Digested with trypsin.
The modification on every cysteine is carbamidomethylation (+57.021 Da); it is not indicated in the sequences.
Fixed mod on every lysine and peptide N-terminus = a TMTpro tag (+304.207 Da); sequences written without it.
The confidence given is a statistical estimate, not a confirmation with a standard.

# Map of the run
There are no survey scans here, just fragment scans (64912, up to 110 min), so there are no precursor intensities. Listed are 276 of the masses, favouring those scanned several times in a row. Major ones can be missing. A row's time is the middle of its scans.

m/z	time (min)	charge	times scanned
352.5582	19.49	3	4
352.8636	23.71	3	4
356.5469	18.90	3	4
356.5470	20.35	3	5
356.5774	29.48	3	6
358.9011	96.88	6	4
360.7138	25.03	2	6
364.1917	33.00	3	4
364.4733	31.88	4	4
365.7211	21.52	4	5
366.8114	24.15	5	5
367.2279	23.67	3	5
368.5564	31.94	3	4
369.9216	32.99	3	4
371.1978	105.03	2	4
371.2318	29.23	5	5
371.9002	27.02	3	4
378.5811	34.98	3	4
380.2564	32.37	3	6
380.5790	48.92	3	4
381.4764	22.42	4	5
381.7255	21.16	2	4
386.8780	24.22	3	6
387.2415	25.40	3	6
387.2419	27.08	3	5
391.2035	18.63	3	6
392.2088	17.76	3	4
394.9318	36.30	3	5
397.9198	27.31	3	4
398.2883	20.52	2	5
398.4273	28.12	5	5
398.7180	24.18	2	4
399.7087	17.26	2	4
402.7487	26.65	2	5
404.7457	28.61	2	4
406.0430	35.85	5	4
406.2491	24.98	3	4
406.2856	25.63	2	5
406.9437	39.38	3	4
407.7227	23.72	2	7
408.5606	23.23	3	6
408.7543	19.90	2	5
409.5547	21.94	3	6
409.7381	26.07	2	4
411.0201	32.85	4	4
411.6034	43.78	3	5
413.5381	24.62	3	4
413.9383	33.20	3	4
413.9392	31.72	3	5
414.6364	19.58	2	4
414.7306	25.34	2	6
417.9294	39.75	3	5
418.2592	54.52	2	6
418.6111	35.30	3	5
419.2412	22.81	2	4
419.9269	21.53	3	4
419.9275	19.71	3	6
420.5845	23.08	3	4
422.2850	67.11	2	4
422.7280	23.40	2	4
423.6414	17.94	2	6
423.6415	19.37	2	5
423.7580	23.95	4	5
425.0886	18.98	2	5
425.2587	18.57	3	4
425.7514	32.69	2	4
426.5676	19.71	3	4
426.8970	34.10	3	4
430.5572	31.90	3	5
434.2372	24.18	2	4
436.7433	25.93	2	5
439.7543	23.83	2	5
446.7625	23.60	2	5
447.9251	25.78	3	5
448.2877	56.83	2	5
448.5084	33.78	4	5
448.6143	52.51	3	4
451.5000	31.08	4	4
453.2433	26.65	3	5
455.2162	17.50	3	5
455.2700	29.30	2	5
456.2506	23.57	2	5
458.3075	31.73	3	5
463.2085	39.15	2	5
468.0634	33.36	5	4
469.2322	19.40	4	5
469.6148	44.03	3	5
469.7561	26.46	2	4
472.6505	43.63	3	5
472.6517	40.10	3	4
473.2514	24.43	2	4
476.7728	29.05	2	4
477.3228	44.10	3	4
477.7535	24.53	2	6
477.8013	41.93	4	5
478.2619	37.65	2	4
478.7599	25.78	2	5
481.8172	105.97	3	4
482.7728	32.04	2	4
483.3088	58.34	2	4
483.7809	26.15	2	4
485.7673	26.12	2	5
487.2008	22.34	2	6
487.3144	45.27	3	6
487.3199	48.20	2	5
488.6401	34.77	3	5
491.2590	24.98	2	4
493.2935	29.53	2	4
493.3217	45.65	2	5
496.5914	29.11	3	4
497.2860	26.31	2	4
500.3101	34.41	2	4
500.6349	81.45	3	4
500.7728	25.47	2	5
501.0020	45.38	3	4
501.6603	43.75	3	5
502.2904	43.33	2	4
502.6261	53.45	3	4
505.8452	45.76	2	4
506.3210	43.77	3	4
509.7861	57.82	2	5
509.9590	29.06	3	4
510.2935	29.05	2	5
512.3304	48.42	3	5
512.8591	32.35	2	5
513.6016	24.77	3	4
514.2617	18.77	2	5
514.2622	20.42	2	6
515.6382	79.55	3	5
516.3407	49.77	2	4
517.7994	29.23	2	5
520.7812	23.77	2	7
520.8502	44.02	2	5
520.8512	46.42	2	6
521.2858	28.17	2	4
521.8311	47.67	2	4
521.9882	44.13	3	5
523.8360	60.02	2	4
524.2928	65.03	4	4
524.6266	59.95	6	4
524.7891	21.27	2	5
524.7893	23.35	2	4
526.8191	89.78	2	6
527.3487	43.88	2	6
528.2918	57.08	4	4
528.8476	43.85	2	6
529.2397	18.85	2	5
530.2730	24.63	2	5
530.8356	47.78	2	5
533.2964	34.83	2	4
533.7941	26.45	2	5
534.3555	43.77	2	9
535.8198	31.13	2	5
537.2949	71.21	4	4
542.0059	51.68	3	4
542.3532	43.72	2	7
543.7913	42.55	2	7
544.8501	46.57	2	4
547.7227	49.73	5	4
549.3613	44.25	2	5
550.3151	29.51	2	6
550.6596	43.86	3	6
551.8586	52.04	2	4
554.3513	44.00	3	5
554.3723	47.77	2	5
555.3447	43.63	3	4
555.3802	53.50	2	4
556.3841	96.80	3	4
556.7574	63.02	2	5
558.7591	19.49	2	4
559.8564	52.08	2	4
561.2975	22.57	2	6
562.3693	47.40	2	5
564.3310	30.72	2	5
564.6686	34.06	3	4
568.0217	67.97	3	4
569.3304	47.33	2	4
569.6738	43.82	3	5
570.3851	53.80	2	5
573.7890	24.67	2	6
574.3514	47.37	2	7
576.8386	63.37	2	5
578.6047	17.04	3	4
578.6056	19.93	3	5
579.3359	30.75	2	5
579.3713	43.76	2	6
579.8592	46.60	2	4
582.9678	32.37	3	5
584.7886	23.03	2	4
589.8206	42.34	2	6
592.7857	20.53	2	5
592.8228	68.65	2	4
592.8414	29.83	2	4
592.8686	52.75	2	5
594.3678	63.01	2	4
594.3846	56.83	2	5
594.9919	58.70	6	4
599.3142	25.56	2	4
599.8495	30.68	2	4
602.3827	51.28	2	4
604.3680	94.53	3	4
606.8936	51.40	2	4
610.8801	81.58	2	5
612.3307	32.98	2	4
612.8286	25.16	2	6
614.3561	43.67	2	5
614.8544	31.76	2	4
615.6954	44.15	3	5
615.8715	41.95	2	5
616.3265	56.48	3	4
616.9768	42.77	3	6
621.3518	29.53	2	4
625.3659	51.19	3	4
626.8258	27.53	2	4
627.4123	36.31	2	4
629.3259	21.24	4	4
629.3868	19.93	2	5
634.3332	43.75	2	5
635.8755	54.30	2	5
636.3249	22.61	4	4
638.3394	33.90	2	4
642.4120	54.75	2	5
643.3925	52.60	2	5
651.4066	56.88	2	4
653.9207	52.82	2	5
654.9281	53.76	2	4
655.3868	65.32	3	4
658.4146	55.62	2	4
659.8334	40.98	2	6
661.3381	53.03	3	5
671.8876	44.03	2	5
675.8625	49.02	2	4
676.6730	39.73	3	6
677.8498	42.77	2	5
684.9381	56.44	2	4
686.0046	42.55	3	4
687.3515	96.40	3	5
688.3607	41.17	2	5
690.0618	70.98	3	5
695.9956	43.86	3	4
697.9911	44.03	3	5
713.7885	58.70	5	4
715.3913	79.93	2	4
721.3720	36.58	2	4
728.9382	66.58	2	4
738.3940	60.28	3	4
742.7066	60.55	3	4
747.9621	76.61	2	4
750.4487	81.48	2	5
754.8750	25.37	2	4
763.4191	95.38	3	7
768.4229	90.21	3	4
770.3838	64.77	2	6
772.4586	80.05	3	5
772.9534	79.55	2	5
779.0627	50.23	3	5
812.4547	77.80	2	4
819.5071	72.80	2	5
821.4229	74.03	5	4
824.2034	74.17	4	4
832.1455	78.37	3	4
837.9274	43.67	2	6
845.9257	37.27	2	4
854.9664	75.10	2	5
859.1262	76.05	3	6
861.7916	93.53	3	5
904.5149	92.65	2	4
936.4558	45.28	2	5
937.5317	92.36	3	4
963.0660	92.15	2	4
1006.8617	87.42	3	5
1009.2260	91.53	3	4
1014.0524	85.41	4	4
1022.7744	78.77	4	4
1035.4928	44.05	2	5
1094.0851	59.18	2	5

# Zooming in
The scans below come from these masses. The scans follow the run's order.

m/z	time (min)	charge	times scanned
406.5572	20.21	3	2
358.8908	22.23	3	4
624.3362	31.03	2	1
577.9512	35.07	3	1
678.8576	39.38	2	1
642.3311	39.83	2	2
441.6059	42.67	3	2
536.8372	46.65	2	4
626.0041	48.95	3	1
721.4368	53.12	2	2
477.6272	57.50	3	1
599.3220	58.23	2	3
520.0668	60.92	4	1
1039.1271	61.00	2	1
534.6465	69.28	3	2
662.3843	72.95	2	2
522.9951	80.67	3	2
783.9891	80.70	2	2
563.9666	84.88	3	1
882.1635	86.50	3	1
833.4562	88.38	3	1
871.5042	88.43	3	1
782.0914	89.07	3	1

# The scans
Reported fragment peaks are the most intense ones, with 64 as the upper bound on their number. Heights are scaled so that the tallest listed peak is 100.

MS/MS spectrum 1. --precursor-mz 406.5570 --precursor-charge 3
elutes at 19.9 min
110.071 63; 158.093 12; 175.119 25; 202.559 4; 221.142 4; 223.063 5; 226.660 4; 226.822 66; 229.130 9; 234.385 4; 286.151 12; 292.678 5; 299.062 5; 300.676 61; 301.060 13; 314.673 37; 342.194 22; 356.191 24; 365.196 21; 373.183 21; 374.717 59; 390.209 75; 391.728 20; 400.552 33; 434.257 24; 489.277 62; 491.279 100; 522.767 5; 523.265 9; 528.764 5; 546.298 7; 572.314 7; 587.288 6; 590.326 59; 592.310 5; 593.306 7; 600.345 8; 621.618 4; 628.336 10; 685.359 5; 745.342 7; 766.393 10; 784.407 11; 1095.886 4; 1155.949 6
First choice: EGHTVSGAR 99%
Fragment annotation:
175.119 → y(1)
390.209 → y(4)
489.277 → y(5)
590.326 → y(6)
784.407 → y(8)
434.257 → b(1)
491.279 → b(2)
628.336 → b(3)
314.673 → b(3)^2
365.196 → b(4)^2
158.093 → y(1)-NH3
229.130 → y(2)-NH3
286.151 → y(3)-NH3
373.183 → y(4)-NH3
572.314 → y(6)-H2O
766.393 → y(8)-H2O
356.191 → b(4)-H2O^2
600.345 → a(3)
400.552 → parent-H2O^3
110.071 → imm(H)

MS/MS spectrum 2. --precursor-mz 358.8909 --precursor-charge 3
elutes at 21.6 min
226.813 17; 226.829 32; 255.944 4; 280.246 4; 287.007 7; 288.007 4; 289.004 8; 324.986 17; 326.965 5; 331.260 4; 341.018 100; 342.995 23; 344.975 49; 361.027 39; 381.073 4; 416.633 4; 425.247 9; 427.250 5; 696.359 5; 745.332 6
First choice: no confident match

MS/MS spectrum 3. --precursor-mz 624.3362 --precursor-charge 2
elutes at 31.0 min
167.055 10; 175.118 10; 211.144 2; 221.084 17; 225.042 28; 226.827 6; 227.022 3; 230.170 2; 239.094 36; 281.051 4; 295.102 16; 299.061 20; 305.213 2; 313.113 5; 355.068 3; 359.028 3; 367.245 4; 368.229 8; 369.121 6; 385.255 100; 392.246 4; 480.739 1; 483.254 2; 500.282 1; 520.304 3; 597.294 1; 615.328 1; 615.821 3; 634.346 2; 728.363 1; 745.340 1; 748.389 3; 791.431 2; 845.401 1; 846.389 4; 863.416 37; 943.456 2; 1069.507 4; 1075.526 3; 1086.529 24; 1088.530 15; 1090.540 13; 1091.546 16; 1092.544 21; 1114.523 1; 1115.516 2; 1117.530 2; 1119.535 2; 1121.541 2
First choice: SQNNDPIR 99%
Fragment annotation:
175.118 → y(1)
385.255 → y(3)
500.282 → y(4)
728.363 → y(6)
392.246 → b(1)
520.304 → b(2)
634.346 → b(3)
748.389 → b(4)
863.416 → b(5)
367.245 → y(3)-H2O
368.229 → y(3)-NH3
483.254 → y(4)-NH3
597.294 → y(5)-NH3
845.401 → b(5)-H2O
846.389 → b(5)-NH3
615.328 → parent-H2O^2
615.821 → parent-NH3^2
305.213 → cleaved tag

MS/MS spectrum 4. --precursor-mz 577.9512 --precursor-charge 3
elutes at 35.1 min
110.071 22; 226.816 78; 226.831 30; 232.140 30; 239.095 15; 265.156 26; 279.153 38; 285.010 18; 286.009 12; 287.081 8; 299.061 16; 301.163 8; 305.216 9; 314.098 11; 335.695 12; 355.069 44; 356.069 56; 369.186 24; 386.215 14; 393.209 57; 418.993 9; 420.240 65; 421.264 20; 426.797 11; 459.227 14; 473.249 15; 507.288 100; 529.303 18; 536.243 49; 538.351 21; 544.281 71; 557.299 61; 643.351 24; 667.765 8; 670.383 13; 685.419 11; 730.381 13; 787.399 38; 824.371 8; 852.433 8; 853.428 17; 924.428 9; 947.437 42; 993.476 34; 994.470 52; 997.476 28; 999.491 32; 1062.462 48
First choice: DHLDCGSVASPNR 99%
Fragment annotation:
386.215 → y(3)
473.249 → y(4)
544.281 → y(5)
643.351 → y(6)
730.381 → y(7)
787.399 → y(8)
947.437 → y(9)
1062.462 → y(10)
420.240 → b(1)
557.299 → b(2)
279.153 → b(2)^2
670.383 → b(3)
335.695 → b(3)^2
393.209 → b(4)^2
369.186 → y(3)-NH3
536.243 → b(7)-H2O^2
529.303 → a(2)
110.071 → imm(H)
305.216 → cleaved tag

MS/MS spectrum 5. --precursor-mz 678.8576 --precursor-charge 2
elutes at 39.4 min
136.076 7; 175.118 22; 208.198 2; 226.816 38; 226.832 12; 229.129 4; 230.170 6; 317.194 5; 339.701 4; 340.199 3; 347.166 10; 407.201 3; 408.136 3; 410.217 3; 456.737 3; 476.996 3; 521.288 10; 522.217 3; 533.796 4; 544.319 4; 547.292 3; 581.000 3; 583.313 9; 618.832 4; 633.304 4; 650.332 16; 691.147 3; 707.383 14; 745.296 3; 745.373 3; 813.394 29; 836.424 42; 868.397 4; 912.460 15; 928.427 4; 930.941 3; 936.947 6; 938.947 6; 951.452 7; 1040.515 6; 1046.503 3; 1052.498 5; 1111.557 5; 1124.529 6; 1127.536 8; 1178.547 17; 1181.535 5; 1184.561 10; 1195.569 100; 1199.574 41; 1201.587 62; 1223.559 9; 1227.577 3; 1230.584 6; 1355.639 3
First choice: TDEYVQAAR 99%
Fragment annotation:
175.118 → y(1)
317.194 → y(3)
544.319 → y(5)
707.383 → y(6)
836.424 → y(7)
951.452 → y(8)
521.288 → b(2)
650.332 → b(3)
813.394 → b(4)
912.460 → b(5)
1040.515 → b(6)
1111.557 → b(7)
229.129 → y(2)-NH3
408.136 → int DEY
136.076 → imm(Y)

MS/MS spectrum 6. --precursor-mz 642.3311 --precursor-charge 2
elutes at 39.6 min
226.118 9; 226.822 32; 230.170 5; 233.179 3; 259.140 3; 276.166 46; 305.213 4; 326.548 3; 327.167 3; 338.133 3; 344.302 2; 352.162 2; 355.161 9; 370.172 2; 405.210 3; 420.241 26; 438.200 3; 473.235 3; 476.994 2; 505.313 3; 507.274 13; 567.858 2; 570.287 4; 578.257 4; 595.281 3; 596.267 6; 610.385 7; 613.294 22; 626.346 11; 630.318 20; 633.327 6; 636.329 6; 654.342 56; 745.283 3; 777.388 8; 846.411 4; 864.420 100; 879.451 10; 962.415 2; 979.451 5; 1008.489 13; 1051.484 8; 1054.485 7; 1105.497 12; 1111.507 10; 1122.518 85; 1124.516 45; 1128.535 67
First choice: DSFPQETR 99%
Fragment annotation:
276.166 → y(2)
405.210 → y(3)
630.318 → y(5)
777.388 → y(6)
864.420 → y(7)
420.241 → b(1)
507.274 → b(2)
654.342 → b(3)
879.451 → b(5)
1008.489 → b(6)
259.140 → y(2)-NH3
613.294 → y(5)-NH3
846.411 → y(7)-H2O
636.329 → b(3)-H2O
626.346 → a(3)
633.327 → parent-H2O^2
226.118 → int PQ
355.161 → int PQE
305.213 → cleaved tag

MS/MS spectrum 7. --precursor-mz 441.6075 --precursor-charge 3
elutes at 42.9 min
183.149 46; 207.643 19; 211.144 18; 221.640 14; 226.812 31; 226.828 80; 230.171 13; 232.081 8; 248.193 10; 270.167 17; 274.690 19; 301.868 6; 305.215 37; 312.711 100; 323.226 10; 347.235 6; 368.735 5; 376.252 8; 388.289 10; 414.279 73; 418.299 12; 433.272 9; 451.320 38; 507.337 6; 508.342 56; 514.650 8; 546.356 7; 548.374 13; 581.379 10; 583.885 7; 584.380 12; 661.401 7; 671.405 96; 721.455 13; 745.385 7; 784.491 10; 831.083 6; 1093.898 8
First choice: not identified

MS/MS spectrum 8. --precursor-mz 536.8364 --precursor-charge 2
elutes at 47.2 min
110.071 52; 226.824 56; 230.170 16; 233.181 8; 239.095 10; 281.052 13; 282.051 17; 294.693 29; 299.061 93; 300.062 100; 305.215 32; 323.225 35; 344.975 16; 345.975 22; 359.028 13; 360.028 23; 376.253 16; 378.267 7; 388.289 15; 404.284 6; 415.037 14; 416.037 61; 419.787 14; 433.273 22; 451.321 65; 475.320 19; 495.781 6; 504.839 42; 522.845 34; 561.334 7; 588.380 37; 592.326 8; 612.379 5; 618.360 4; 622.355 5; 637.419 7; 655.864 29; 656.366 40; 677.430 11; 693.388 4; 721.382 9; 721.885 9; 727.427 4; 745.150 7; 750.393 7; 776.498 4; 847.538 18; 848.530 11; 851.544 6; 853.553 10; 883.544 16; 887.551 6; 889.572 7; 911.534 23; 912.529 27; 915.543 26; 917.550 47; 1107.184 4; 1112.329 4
First choice: no reliable match

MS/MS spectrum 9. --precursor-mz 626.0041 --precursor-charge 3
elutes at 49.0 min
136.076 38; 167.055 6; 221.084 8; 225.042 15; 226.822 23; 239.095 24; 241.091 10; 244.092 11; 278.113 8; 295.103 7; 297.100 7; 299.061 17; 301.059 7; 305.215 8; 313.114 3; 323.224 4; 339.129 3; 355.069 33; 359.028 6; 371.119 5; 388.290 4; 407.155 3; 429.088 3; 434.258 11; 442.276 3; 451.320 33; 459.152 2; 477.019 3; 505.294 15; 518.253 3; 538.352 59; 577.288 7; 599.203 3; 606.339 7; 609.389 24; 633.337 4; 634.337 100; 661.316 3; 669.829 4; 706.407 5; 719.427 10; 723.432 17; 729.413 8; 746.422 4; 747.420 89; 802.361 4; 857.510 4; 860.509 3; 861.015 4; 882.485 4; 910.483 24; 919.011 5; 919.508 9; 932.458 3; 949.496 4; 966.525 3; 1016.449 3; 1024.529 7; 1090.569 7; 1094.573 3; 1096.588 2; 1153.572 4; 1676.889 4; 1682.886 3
First choice: EAEIYNENASK 99%
Fragment annotation:
451.320 → y(1)
538.352 → y(2)
609.389 → y(3)
723.432 → y(4)
966.525 → y(6)
434.258 → b(1)
505.294 → b(2)
634.337 → b(3)
747.420 → b(4)
910.483 → b(5)
1024.529 → b(6)
1153.572 → b(7)
706.407 → y(4)-NH3
949.496 → y(6)-NH3
729.413 → b(4)-H2O
606.339 → a(3)
719.427 → a(4)
882.485 → a(5)
244.092 → int NE
278.113 → int YN
407.155 → int YNE
136.076 → imm(Y)
305.215 → cleaved tag

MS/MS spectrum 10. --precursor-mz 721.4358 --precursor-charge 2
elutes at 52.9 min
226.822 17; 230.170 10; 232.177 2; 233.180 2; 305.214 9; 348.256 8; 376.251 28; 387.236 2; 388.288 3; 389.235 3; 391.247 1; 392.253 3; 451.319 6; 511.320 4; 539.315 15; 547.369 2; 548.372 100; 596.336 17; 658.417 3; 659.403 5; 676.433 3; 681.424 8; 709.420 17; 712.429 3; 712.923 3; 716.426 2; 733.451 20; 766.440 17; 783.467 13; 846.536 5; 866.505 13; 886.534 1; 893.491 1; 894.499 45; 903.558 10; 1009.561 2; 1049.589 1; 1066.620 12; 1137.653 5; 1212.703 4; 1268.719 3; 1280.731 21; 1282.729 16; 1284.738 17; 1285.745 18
First choice: AYGLGQPK 99%
Fragment annotation:
451.319 → y(1)
548.372 → y(2)
676.433 → y(3)
733.451 → y(4)
846.536 → y(5)
903.558 → y(6)
1066.620 → y(7)
376.251 → b(1)
539.315 → b(2)
596.336 → b(3)
709.420 → b(4)
766.440 → b(5)
894.499 → b(6)
658.417 → y(3)-H2O
659.403 → y(3)-NH3
716.426 → y(4)-NH3
886.534 → y(6)-NH3
1049.589 → y(7)-NH3
348.256 → a(1)
511.320 → a(2)
681.424 → a(4)
866.505 → a(6)
712.429 → parent-H2O^2
712.923 → parent-NH3^2
305.214 → cleaved tag

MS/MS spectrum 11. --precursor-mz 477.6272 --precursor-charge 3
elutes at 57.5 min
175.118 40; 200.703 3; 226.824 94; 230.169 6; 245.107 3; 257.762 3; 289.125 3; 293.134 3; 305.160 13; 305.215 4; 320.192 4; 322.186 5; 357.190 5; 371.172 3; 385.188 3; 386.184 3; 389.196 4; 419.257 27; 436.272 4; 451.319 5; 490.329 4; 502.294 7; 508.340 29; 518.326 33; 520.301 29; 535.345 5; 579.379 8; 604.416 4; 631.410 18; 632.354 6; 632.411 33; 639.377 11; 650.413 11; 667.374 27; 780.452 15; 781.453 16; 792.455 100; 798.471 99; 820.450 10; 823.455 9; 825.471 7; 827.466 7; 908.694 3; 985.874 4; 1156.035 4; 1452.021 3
First choice: NTFIAAGK via the M+1 peak 99%
Fragment annotation:
451.319 → y(1)
508.340 → y(2)
579.379 → y(3)
650.413 → y(4)
419.257 → b(1)
520.301 → b(2)
667.374 → b(3)
780.452 → b(4)
490.329 → y(2)-H2O
502.294 → b(2)-H2O
639.377 → a(3)
305.215 → cleaved tag
781.453 → b(4)+i

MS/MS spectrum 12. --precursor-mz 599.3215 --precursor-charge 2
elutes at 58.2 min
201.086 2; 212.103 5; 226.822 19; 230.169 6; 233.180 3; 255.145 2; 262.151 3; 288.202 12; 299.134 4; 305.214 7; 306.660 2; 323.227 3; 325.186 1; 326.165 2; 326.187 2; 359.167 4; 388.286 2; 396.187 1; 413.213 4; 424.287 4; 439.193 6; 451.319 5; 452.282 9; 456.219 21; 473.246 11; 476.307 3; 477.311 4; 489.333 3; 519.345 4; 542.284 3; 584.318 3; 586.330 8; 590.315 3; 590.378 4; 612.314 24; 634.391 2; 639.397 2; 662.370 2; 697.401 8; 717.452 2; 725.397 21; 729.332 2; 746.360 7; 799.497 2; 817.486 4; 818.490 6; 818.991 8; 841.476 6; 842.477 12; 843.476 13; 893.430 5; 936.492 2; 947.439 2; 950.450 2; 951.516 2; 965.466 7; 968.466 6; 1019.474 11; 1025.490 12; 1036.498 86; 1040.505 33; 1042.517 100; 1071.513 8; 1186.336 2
First choice: FCLPNSR 95%
Fragment annotation:
262.151 → y(2)
473.246 → y(4)
586.330 → y(5)
746.360 → y(6)
452.282 → b(1)
612.314 → b(2)
725.397 → b(3)
936.492 → b(5)
359.167 → y(3)-NH3
456.219 → y(4)-NH3
729.332 → y(6)-NH3
424.287 → a(1)
584.318 → a(2)
697.401 → a(3)
590.315 → parent-H2O^2
299.134 → int PNS
325.186 → int LPN
305.214 → cleaved tag

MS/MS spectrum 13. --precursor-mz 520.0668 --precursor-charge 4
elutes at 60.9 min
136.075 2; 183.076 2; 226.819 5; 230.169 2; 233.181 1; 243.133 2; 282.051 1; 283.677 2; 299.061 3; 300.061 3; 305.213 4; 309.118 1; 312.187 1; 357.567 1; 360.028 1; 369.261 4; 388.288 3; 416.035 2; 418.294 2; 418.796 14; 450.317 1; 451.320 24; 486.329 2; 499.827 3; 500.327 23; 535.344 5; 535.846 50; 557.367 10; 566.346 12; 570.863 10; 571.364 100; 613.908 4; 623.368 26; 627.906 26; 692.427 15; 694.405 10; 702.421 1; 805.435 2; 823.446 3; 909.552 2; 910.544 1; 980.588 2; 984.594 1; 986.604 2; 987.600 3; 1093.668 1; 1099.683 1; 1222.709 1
First choice: KVYAAIEAGDK 99%
Fragment annotation:
451.320 → y(1)
566.346 → y(2)
283.677 → y(2)^2
623.368 → y(3)
312.187 → y(3)^2
694.405 → y(4)
823.446 → y(5)
369.261 → b(1)^2
418.796 → b(2)^2
500.327 → b(3)^2
535.846 → b(4)^2
571.364 → b(5)^2
627.906 → b(6)^2
692.427 → b(7)^2
805.435 → y(5)-H2O
243.133 → int IE
136.075 → imm(Y)
305.213 → cleaved tag

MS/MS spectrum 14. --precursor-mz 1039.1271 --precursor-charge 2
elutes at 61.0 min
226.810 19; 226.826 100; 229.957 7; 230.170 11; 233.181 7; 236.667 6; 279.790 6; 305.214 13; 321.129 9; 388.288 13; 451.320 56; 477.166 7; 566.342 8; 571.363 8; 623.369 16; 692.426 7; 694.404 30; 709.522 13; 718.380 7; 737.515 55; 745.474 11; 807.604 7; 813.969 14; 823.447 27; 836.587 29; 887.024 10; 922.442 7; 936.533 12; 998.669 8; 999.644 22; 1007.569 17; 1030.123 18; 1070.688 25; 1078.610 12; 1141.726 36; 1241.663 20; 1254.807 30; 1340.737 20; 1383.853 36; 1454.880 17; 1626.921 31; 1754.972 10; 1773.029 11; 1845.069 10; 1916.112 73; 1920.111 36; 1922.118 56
The same neutral mass as scan 13, at another charge and at about the same time. The peaks in common include that scan's b(5)^2, b(7)^2, y(1), y(2), y(3), y(4) and y(5).
First choice: KVYAAIEAGDK 99%
Fragment annotation:
451.320 → y(1)
566.342 → y(2)
623.369 → y(3)
694.404 → y(4)
823.447 → y(5)
936.533 → y(6)
1007.569 → y(7)
1078.610 → y(8)
1241.663 → y(9)
1340.737 → y(10)
737.515 → b(1)
836.587 → b(2)
999.644 → b(3)
1070.688 → b(4)
1141.726 → b(5)
571.363 → b(5)^2
1254.807 → b(6)
1383.853 → b(7)
692.426 → b(7)^2
1454.880 → b(8)
1626.921 → b(10)
813.969 → b(10)^2
709.522 → a(1)
1030.123 → parent-H2O^2
305.214 → cleaved tag

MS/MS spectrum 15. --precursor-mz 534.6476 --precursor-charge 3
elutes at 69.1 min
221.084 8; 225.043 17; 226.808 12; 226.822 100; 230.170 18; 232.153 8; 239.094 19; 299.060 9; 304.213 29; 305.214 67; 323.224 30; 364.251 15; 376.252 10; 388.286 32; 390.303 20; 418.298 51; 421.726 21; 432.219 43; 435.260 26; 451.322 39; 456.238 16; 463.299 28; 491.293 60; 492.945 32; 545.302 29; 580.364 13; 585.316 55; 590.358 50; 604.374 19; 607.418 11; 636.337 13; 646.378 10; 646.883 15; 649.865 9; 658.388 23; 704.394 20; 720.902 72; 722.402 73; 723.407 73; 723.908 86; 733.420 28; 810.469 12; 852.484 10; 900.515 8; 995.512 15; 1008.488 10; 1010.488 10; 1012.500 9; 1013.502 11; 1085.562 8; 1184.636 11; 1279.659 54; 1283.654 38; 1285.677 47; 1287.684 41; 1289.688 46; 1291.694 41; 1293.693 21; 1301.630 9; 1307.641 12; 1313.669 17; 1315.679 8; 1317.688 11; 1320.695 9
First choice: IWEFDRK 90%
Fragment annotation:
451.322 → y(1)
607.418 → y(2)
304.213 → y(2)^2
435.260 → y(4)^2
1184.636 → y(6)
418.298 → b(1)
604.374 → b(2)
733.420 → b(3)
995.512 → b(5)
852.484 → y(4)-NH3
390.303 → a(1)
305.214 → cleaved tag

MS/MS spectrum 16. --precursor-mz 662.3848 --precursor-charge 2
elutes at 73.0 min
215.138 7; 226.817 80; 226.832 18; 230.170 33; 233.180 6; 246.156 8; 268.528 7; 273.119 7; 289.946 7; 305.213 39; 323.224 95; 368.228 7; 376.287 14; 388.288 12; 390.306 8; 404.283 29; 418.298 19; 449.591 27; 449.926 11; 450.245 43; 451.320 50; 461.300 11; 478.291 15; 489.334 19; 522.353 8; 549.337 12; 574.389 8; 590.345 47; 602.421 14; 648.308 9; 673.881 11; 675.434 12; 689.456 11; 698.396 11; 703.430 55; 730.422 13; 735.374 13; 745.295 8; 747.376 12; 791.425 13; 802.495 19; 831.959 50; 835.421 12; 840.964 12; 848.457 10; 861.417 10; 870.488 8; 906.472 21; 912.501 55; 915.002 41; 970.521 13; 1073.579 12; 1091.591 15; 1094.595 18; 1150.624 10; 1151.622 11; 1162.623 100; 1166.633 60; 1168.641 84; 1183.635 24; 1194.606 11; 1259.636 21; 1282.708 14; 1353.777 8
First choice: LALSMTIDR 90%
Fragment annotation:
835.421 → y(7)
906.472 → y(8)
418.298 → b(1)
489.334 → b(2)
602.421 → b(3)
689.456 → b(4)
273.119 → y(2)-NH3
802.495 → b(5)-H2O
390.306 → a(1)
305.213 → cleaved tag

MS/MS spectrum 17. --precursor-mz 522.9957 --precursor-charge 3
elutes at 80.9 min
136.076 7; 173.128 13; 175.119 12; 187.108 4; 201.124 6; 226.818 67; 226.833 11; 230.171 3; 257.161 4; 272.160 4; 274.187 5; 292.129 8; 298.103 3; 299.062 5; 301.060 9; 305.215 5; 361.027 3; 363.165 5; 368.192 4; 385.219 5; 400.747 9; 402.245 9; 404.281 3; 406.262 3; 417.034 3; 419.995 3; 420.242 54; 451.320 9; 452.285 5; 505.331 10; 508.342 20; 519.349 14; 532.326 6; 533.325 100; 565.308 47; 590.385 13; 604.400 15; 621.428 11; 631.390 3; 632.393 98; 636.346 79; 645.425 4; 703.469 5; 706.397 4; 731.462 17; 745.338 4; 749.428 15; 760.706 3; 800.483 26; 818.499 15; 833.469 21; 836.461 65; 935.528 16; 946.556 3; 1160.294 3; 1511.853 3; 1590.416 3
First choice: TLAQDILGK 90%
Fragment annotation:
451.320 → y(1)
508.342 → y(2)
621.428 → y(3)
406.262 → b(1)
519.349 → b(2)
590.385 → b(3)
833.469 → b(5)
946.556 → b(6)
604.400 → y(3)-NH3
305.215 → cleaved tag
Apparently also in the isolation window: DLVVSLAYQVR [z=3] - y(1) 175.119, y(2) 274.187, y(3) 402.245, b(2) 533.325, y(4) 565.308, b(3) 632.393, y(5) 636.346, b(4) 731.462, y(6) 749.428, b(5) 818.499, y(7) 836.461, y(8) 935.528

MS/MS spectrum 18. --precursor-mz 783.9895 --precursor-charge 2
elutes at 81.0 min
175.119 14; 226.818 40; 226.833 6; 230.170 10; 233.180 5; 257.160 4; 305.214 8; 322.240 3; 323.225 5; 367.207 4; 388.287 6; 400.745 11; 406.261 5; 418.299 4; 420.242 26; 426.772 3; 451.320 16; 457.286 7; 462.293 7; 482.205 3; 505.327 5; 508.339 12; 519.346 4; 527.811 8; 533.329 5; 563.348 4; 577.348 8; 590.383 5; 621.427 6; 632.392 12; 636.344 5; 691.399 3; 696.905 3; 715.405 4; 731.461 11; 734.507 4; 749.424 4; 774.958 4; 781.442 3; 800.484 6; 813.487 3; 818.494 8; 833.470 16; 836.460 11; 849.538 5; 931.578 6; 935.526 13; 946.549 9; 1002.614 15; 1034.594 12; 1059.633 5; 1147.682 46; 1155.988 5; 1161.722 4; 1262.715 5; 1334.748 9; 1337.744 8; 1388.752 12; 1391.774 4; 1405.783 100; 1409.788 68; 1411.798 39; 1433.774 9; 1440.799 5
The same neutral mass as scan 17, at another charge and at about the same time. Recurring here: that scan's b(1), b(2), b(3), b(5), b(6), y(1), y(2) and y(3).
First choice: TLAQDILGK 90%
Fragment annotation:
451.320 → y(1)
508.339 → y(2)
621.427 → y(3)
734.507 → y(4)
849.538 → y(5)
1161.722 → y(8)
406.261 → b(1)
519.346 → b(2)
590.383 → b(3)
833.470 → b(5)
946.549 → b(6)
1059.633 → b(7)
305.214 → cleaved tag
Apparently also in the isolation window: DLVVSLAYQVR [z=2] - y(1) 175.119, b(3) 632.392, y(5) 636.344, b(4) 731.461, b(5) 818.494, y(7) 836.460, b(6) 931.578, y(8) 935.526, b(7) 1002.614, y(9) 1034.594, y(10) 1147.682

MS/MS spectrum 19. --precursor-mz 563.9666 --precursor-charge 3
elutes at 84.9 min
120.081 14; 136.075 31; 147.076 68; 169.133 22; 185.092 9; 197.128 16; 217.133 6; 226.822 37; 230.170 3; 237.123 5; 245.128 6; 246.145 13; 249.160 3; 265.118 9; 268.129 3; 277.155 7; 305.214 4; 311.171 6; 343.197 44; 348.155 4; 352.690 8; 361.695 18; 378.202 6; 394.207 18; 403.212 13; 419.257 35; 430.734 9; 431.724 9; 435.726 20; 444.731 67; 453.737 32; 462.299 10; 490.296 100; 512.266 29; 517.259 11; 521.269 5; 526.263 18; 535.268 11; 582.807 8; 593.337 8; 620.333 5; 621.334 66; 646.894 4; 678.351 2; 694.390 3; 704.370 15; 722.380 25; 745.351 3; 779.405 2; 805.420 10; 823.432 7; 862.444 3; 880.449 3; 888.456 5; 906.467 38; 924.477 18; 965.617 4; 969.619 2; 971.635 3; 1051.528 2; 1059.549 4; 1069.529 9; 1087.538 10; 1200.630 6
First choice: NAMTTTYLFPVQ 99%
Fragment annotation:
147.076 → y(1)
246.145 → y(2)
343.197 → y(3)
419.257 → b(1)
490.296 → b(2)
621.334 → b(3)
722.380 → b(4)
823.432 → b(5)
924.477 → b(6)
1087.538 → b(7)
1200.630 → b(8)
704.370 → b(4)-H2O
805.420 → b(5)-H2O
906.467 → b(6)-H2O
1069.529 → b(7)-H2O
462.299 → a(2)
593.337 → a(3)
694.390 → a(4)
1059.549 → a(7)
169.133 → int PV-CO
197.128 → int PV
217.133 → int FP-CO
237.123 → int TY-CO
245.128 → int FP
249.160 → int YL-CO
265.118 → int TY
277.155 → int YL
378.202 → int TYL
120.081 → imm(F)
136.075 → imm(Y)
305.214 → cleaved tag

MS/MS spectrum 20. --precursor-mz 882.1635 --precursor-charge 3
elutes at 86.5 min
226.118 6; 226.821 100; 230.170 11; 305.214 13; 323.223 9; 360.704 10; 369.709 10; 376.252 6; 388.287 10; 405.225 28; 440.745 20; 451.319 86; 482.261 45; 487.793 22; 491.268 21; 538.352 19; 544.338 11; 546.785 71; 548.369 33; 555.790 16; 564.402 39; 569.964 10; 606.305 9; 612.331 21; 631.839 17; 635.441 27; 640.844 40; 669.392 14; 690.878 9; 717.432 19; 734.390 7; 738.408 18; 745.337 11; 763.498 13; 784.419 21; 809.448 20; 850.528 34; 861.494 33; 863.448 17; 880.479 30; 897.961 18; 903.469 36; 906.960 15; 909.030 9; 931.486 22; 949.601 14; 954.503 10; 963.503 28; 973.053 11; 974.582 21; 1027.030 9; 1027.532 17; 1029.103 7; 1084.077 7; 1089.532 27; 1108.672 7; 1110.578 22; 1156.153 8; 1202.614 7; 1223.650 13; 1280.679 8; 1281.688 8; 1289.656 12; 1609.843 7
First choice: NFTAAATELGVSASAVSQAIK 99%
Fragment annotation:
451.319 → y(1)
564.402 → y(2)
635.441 → y(3)
763.498 → y(4)
850.528 → y(5)
949.601 → y(6)
738.408 → b(4)
809.448 → b(5)
880.479 → b(6)
1110.578 → b(8)
1223.650 → b(9)
1280.679 → b(10)
863.448 → b(6)-NH3
305.214 → cleaved tag
1281.688 → b(10)+i

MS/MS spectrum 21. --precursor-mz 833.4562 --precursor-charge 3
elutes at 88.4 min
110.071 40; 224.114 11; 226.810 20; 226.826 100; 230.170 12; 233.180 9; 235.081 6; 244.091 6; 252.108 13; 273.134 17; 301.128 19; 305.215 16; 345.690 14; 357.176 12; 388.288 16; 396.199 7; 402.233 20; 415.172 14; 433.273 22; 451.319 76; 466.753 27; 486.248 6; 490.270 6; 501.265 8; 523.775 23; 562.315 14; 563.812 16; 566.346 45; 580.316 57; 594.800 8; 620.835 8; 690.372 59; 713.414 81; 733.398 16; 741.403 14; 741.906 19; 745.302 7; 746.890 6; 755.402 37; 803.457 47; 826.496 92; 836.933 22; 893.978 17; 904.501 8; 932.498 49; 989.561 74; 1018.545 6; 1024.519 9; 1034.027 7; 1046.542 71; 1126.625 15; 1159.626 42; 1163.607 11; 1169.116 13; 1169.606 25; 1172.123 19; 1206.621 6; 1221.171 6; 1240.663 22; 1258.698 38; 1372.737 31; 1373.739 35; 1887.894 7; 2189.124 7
First choice: QEQLENLVNHYLFDK 99%
Fragment annotation:
451.319 → y(1)
566.346 → y(2)
713.414 → y(3)
826.496 → y(4)
989.561 → y(5)
1126.625 → y(6)
563.812 → y(6)^2
1240.663 → y(7)
620.835 → y(7)^2
433.273 → b(1)
562.315 → b(2)
690.372 → b(3)
803.457 → b(4)
932.498 → b(5)
1046.542 → b(6)
1159.626 → b(7)
1258.698 → b(8)
1372.737 → b(9)
755.402 → b(10)^2
836.933 → b(11)^2
1024.519 → b(14)^2
746.890 → b(10)-NH3^2
904.501 → a(5)
1018.545 → a(6)
224.114 → int NH-CO
244.091 → int EN
252.108 → int NH
273.134 → int HY-CO
301.128 → int HY
357.176 → int LEN
415.172 → int NHY
110.071 → imm(H)
305.215 → cleaved tag
1373.739 → b(9)+i

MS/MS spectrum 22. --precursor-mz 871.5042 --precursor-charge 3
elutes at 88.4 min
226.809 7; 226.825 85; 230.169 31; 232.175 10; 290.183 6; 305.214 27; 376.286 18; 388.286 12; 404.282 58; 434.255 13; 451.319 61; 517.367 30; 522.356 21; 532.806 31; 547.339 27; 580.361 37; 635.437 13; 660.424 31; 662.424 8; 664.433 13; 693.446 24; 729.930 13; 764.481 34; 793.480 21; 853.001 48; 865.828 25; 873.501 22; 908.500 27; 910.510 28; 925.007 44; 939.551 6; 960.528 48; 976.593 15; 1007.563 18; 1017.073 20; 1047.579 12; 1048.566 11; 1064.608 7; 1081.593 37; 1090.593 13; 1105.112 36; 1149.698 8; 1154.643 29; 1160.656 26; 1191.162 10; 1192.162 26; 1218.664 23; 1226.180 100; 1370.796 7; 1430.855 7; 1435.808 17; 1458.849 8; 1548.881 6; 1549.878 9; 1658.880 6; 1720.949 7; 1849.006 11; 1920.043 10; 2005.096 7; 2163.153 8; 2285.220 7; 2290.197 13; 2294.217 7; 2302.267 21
First choice: VLFEDRLPLAFNEALEK 99%
Fragment annotation:
451.319 → y(1)
580.361 → y(2)
693.446 → y(3)
764.481 → y(4)
1007.563 → y(6)
1154.643 → y(7)
1435.808 → y(10)
1548.881 → y(11)
853.001 → y(12)^2
910.510 → y(13)^2
1048.566 → y(15)^2
1105.112 → y(16)^2
404.282 → b(1)
517.367 → b(2)
664.433 → b(3)
793.480 → b(4)
908.500 → b(5)
1064.608 → b(6)
532.806 → b(6)^2
1458.849 → b(10)
729.930 → b(10)^2
1849.006 → b(13)
925.007 → b(13)^2
1920.043 → b(14)
960.528 → b(14)^2
1017.073 → b(15)^2
1081.593 → b(16)^2
1047.579 → b(6)-NH3
1160.656 → b(7)-NH3
1370.796 → b(9)-NH3
376.286 → a(1)
865.828 → parent-NH3^3
305.214 → cleaved tag
1549.878 → y(11)+i

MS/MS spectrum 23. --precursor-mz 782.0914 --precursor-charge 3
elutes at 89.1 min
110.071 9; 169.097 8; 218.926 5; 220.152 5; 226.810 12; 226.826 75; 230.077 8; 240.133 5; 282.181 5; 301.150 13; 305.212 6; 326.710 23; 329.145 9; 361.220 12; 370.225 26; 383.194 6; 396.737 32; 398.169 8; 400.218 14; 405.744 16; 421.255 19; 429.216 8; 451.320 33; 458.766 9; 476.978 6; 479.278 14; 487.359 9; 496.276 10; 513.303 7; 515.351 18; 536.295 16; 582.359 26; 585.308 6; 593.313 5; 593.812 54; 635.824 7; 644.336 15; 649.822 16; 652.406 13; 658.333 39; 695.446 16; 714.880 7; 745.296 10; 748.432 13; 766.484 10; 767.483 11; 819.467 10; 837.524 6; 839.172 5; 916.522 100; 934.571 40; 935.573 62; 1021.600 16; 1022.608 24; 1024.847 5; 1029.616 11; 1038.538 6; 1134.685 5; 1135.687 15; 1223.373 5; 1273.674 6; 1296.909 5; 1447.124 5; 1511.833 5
First choice: PLHSAFNDEIPAIVDVFR 99%
Fragment annotation:
421.255 → y(3)
748.432 → y(6)
819.467 → y(7)
916.522 → y(8)
458.766 → y(8)^2
1029.616 → y(9)
1273.674 → y(11)
515.351 → b(2)
652.406 → b(3)
326.710 → b(3)^2
370.225 → b(4)^2
405.744 → b(5)^2
479.278 → b(6)^2
536.295 → b(7)^2
593.812 → b(8)^2
658.333 → b(9)^2
714.880 → b(10)^2
361.220 → b(4)-H2O^2
396.737 → b(5)-H2O^2
585.308 → b(8)-NH3^2
649.822 → b(9)-NH3^2
487.359 → a(2)
169.097 → int PA
230.077 → int ND
282.181 → int IPA
496.276 → int PAIVD
110.071 → imm(H)
305.212 → cleaved tag

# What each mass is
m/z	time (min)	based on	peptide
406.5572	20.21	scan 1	EGHTVSGAR
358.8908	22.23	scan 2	no label
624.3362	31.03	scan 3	SQNNDPIR
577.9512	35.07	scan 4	DHLDCGSVASPNR
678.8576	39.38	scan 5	TDEYVQAAR
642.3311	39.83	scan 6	DSFPQETR
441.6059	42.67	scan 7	no label
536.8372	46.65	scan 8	no label
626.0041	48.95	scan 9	EAEIYNENASK
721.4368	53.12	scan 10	AYGLGQPK
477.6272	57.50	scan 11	NTFIAAGK via the M+1 peak
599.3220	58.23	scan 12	FCLPNSR
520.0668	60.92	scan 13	KVYAAIEAGDK
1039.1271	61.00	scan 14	KVYAAIEAGDK
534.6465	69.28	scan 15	IWEFDRK
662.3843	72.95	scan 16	LALSMTIDR
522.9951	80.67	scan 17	TLAQDILGK
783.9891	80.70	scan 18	TLAQDILGK
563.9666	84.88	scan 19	NAMTTTYLFPVQ
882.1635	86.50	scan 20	NFTAAATELGVSASAVSQAIK
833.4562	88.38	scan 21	QEQLENLVNHYLFDK
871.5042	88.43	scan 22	VLFEDRLPLAFNEALEK
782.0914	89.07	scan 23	PLHSAFNDEIPAIVDVFR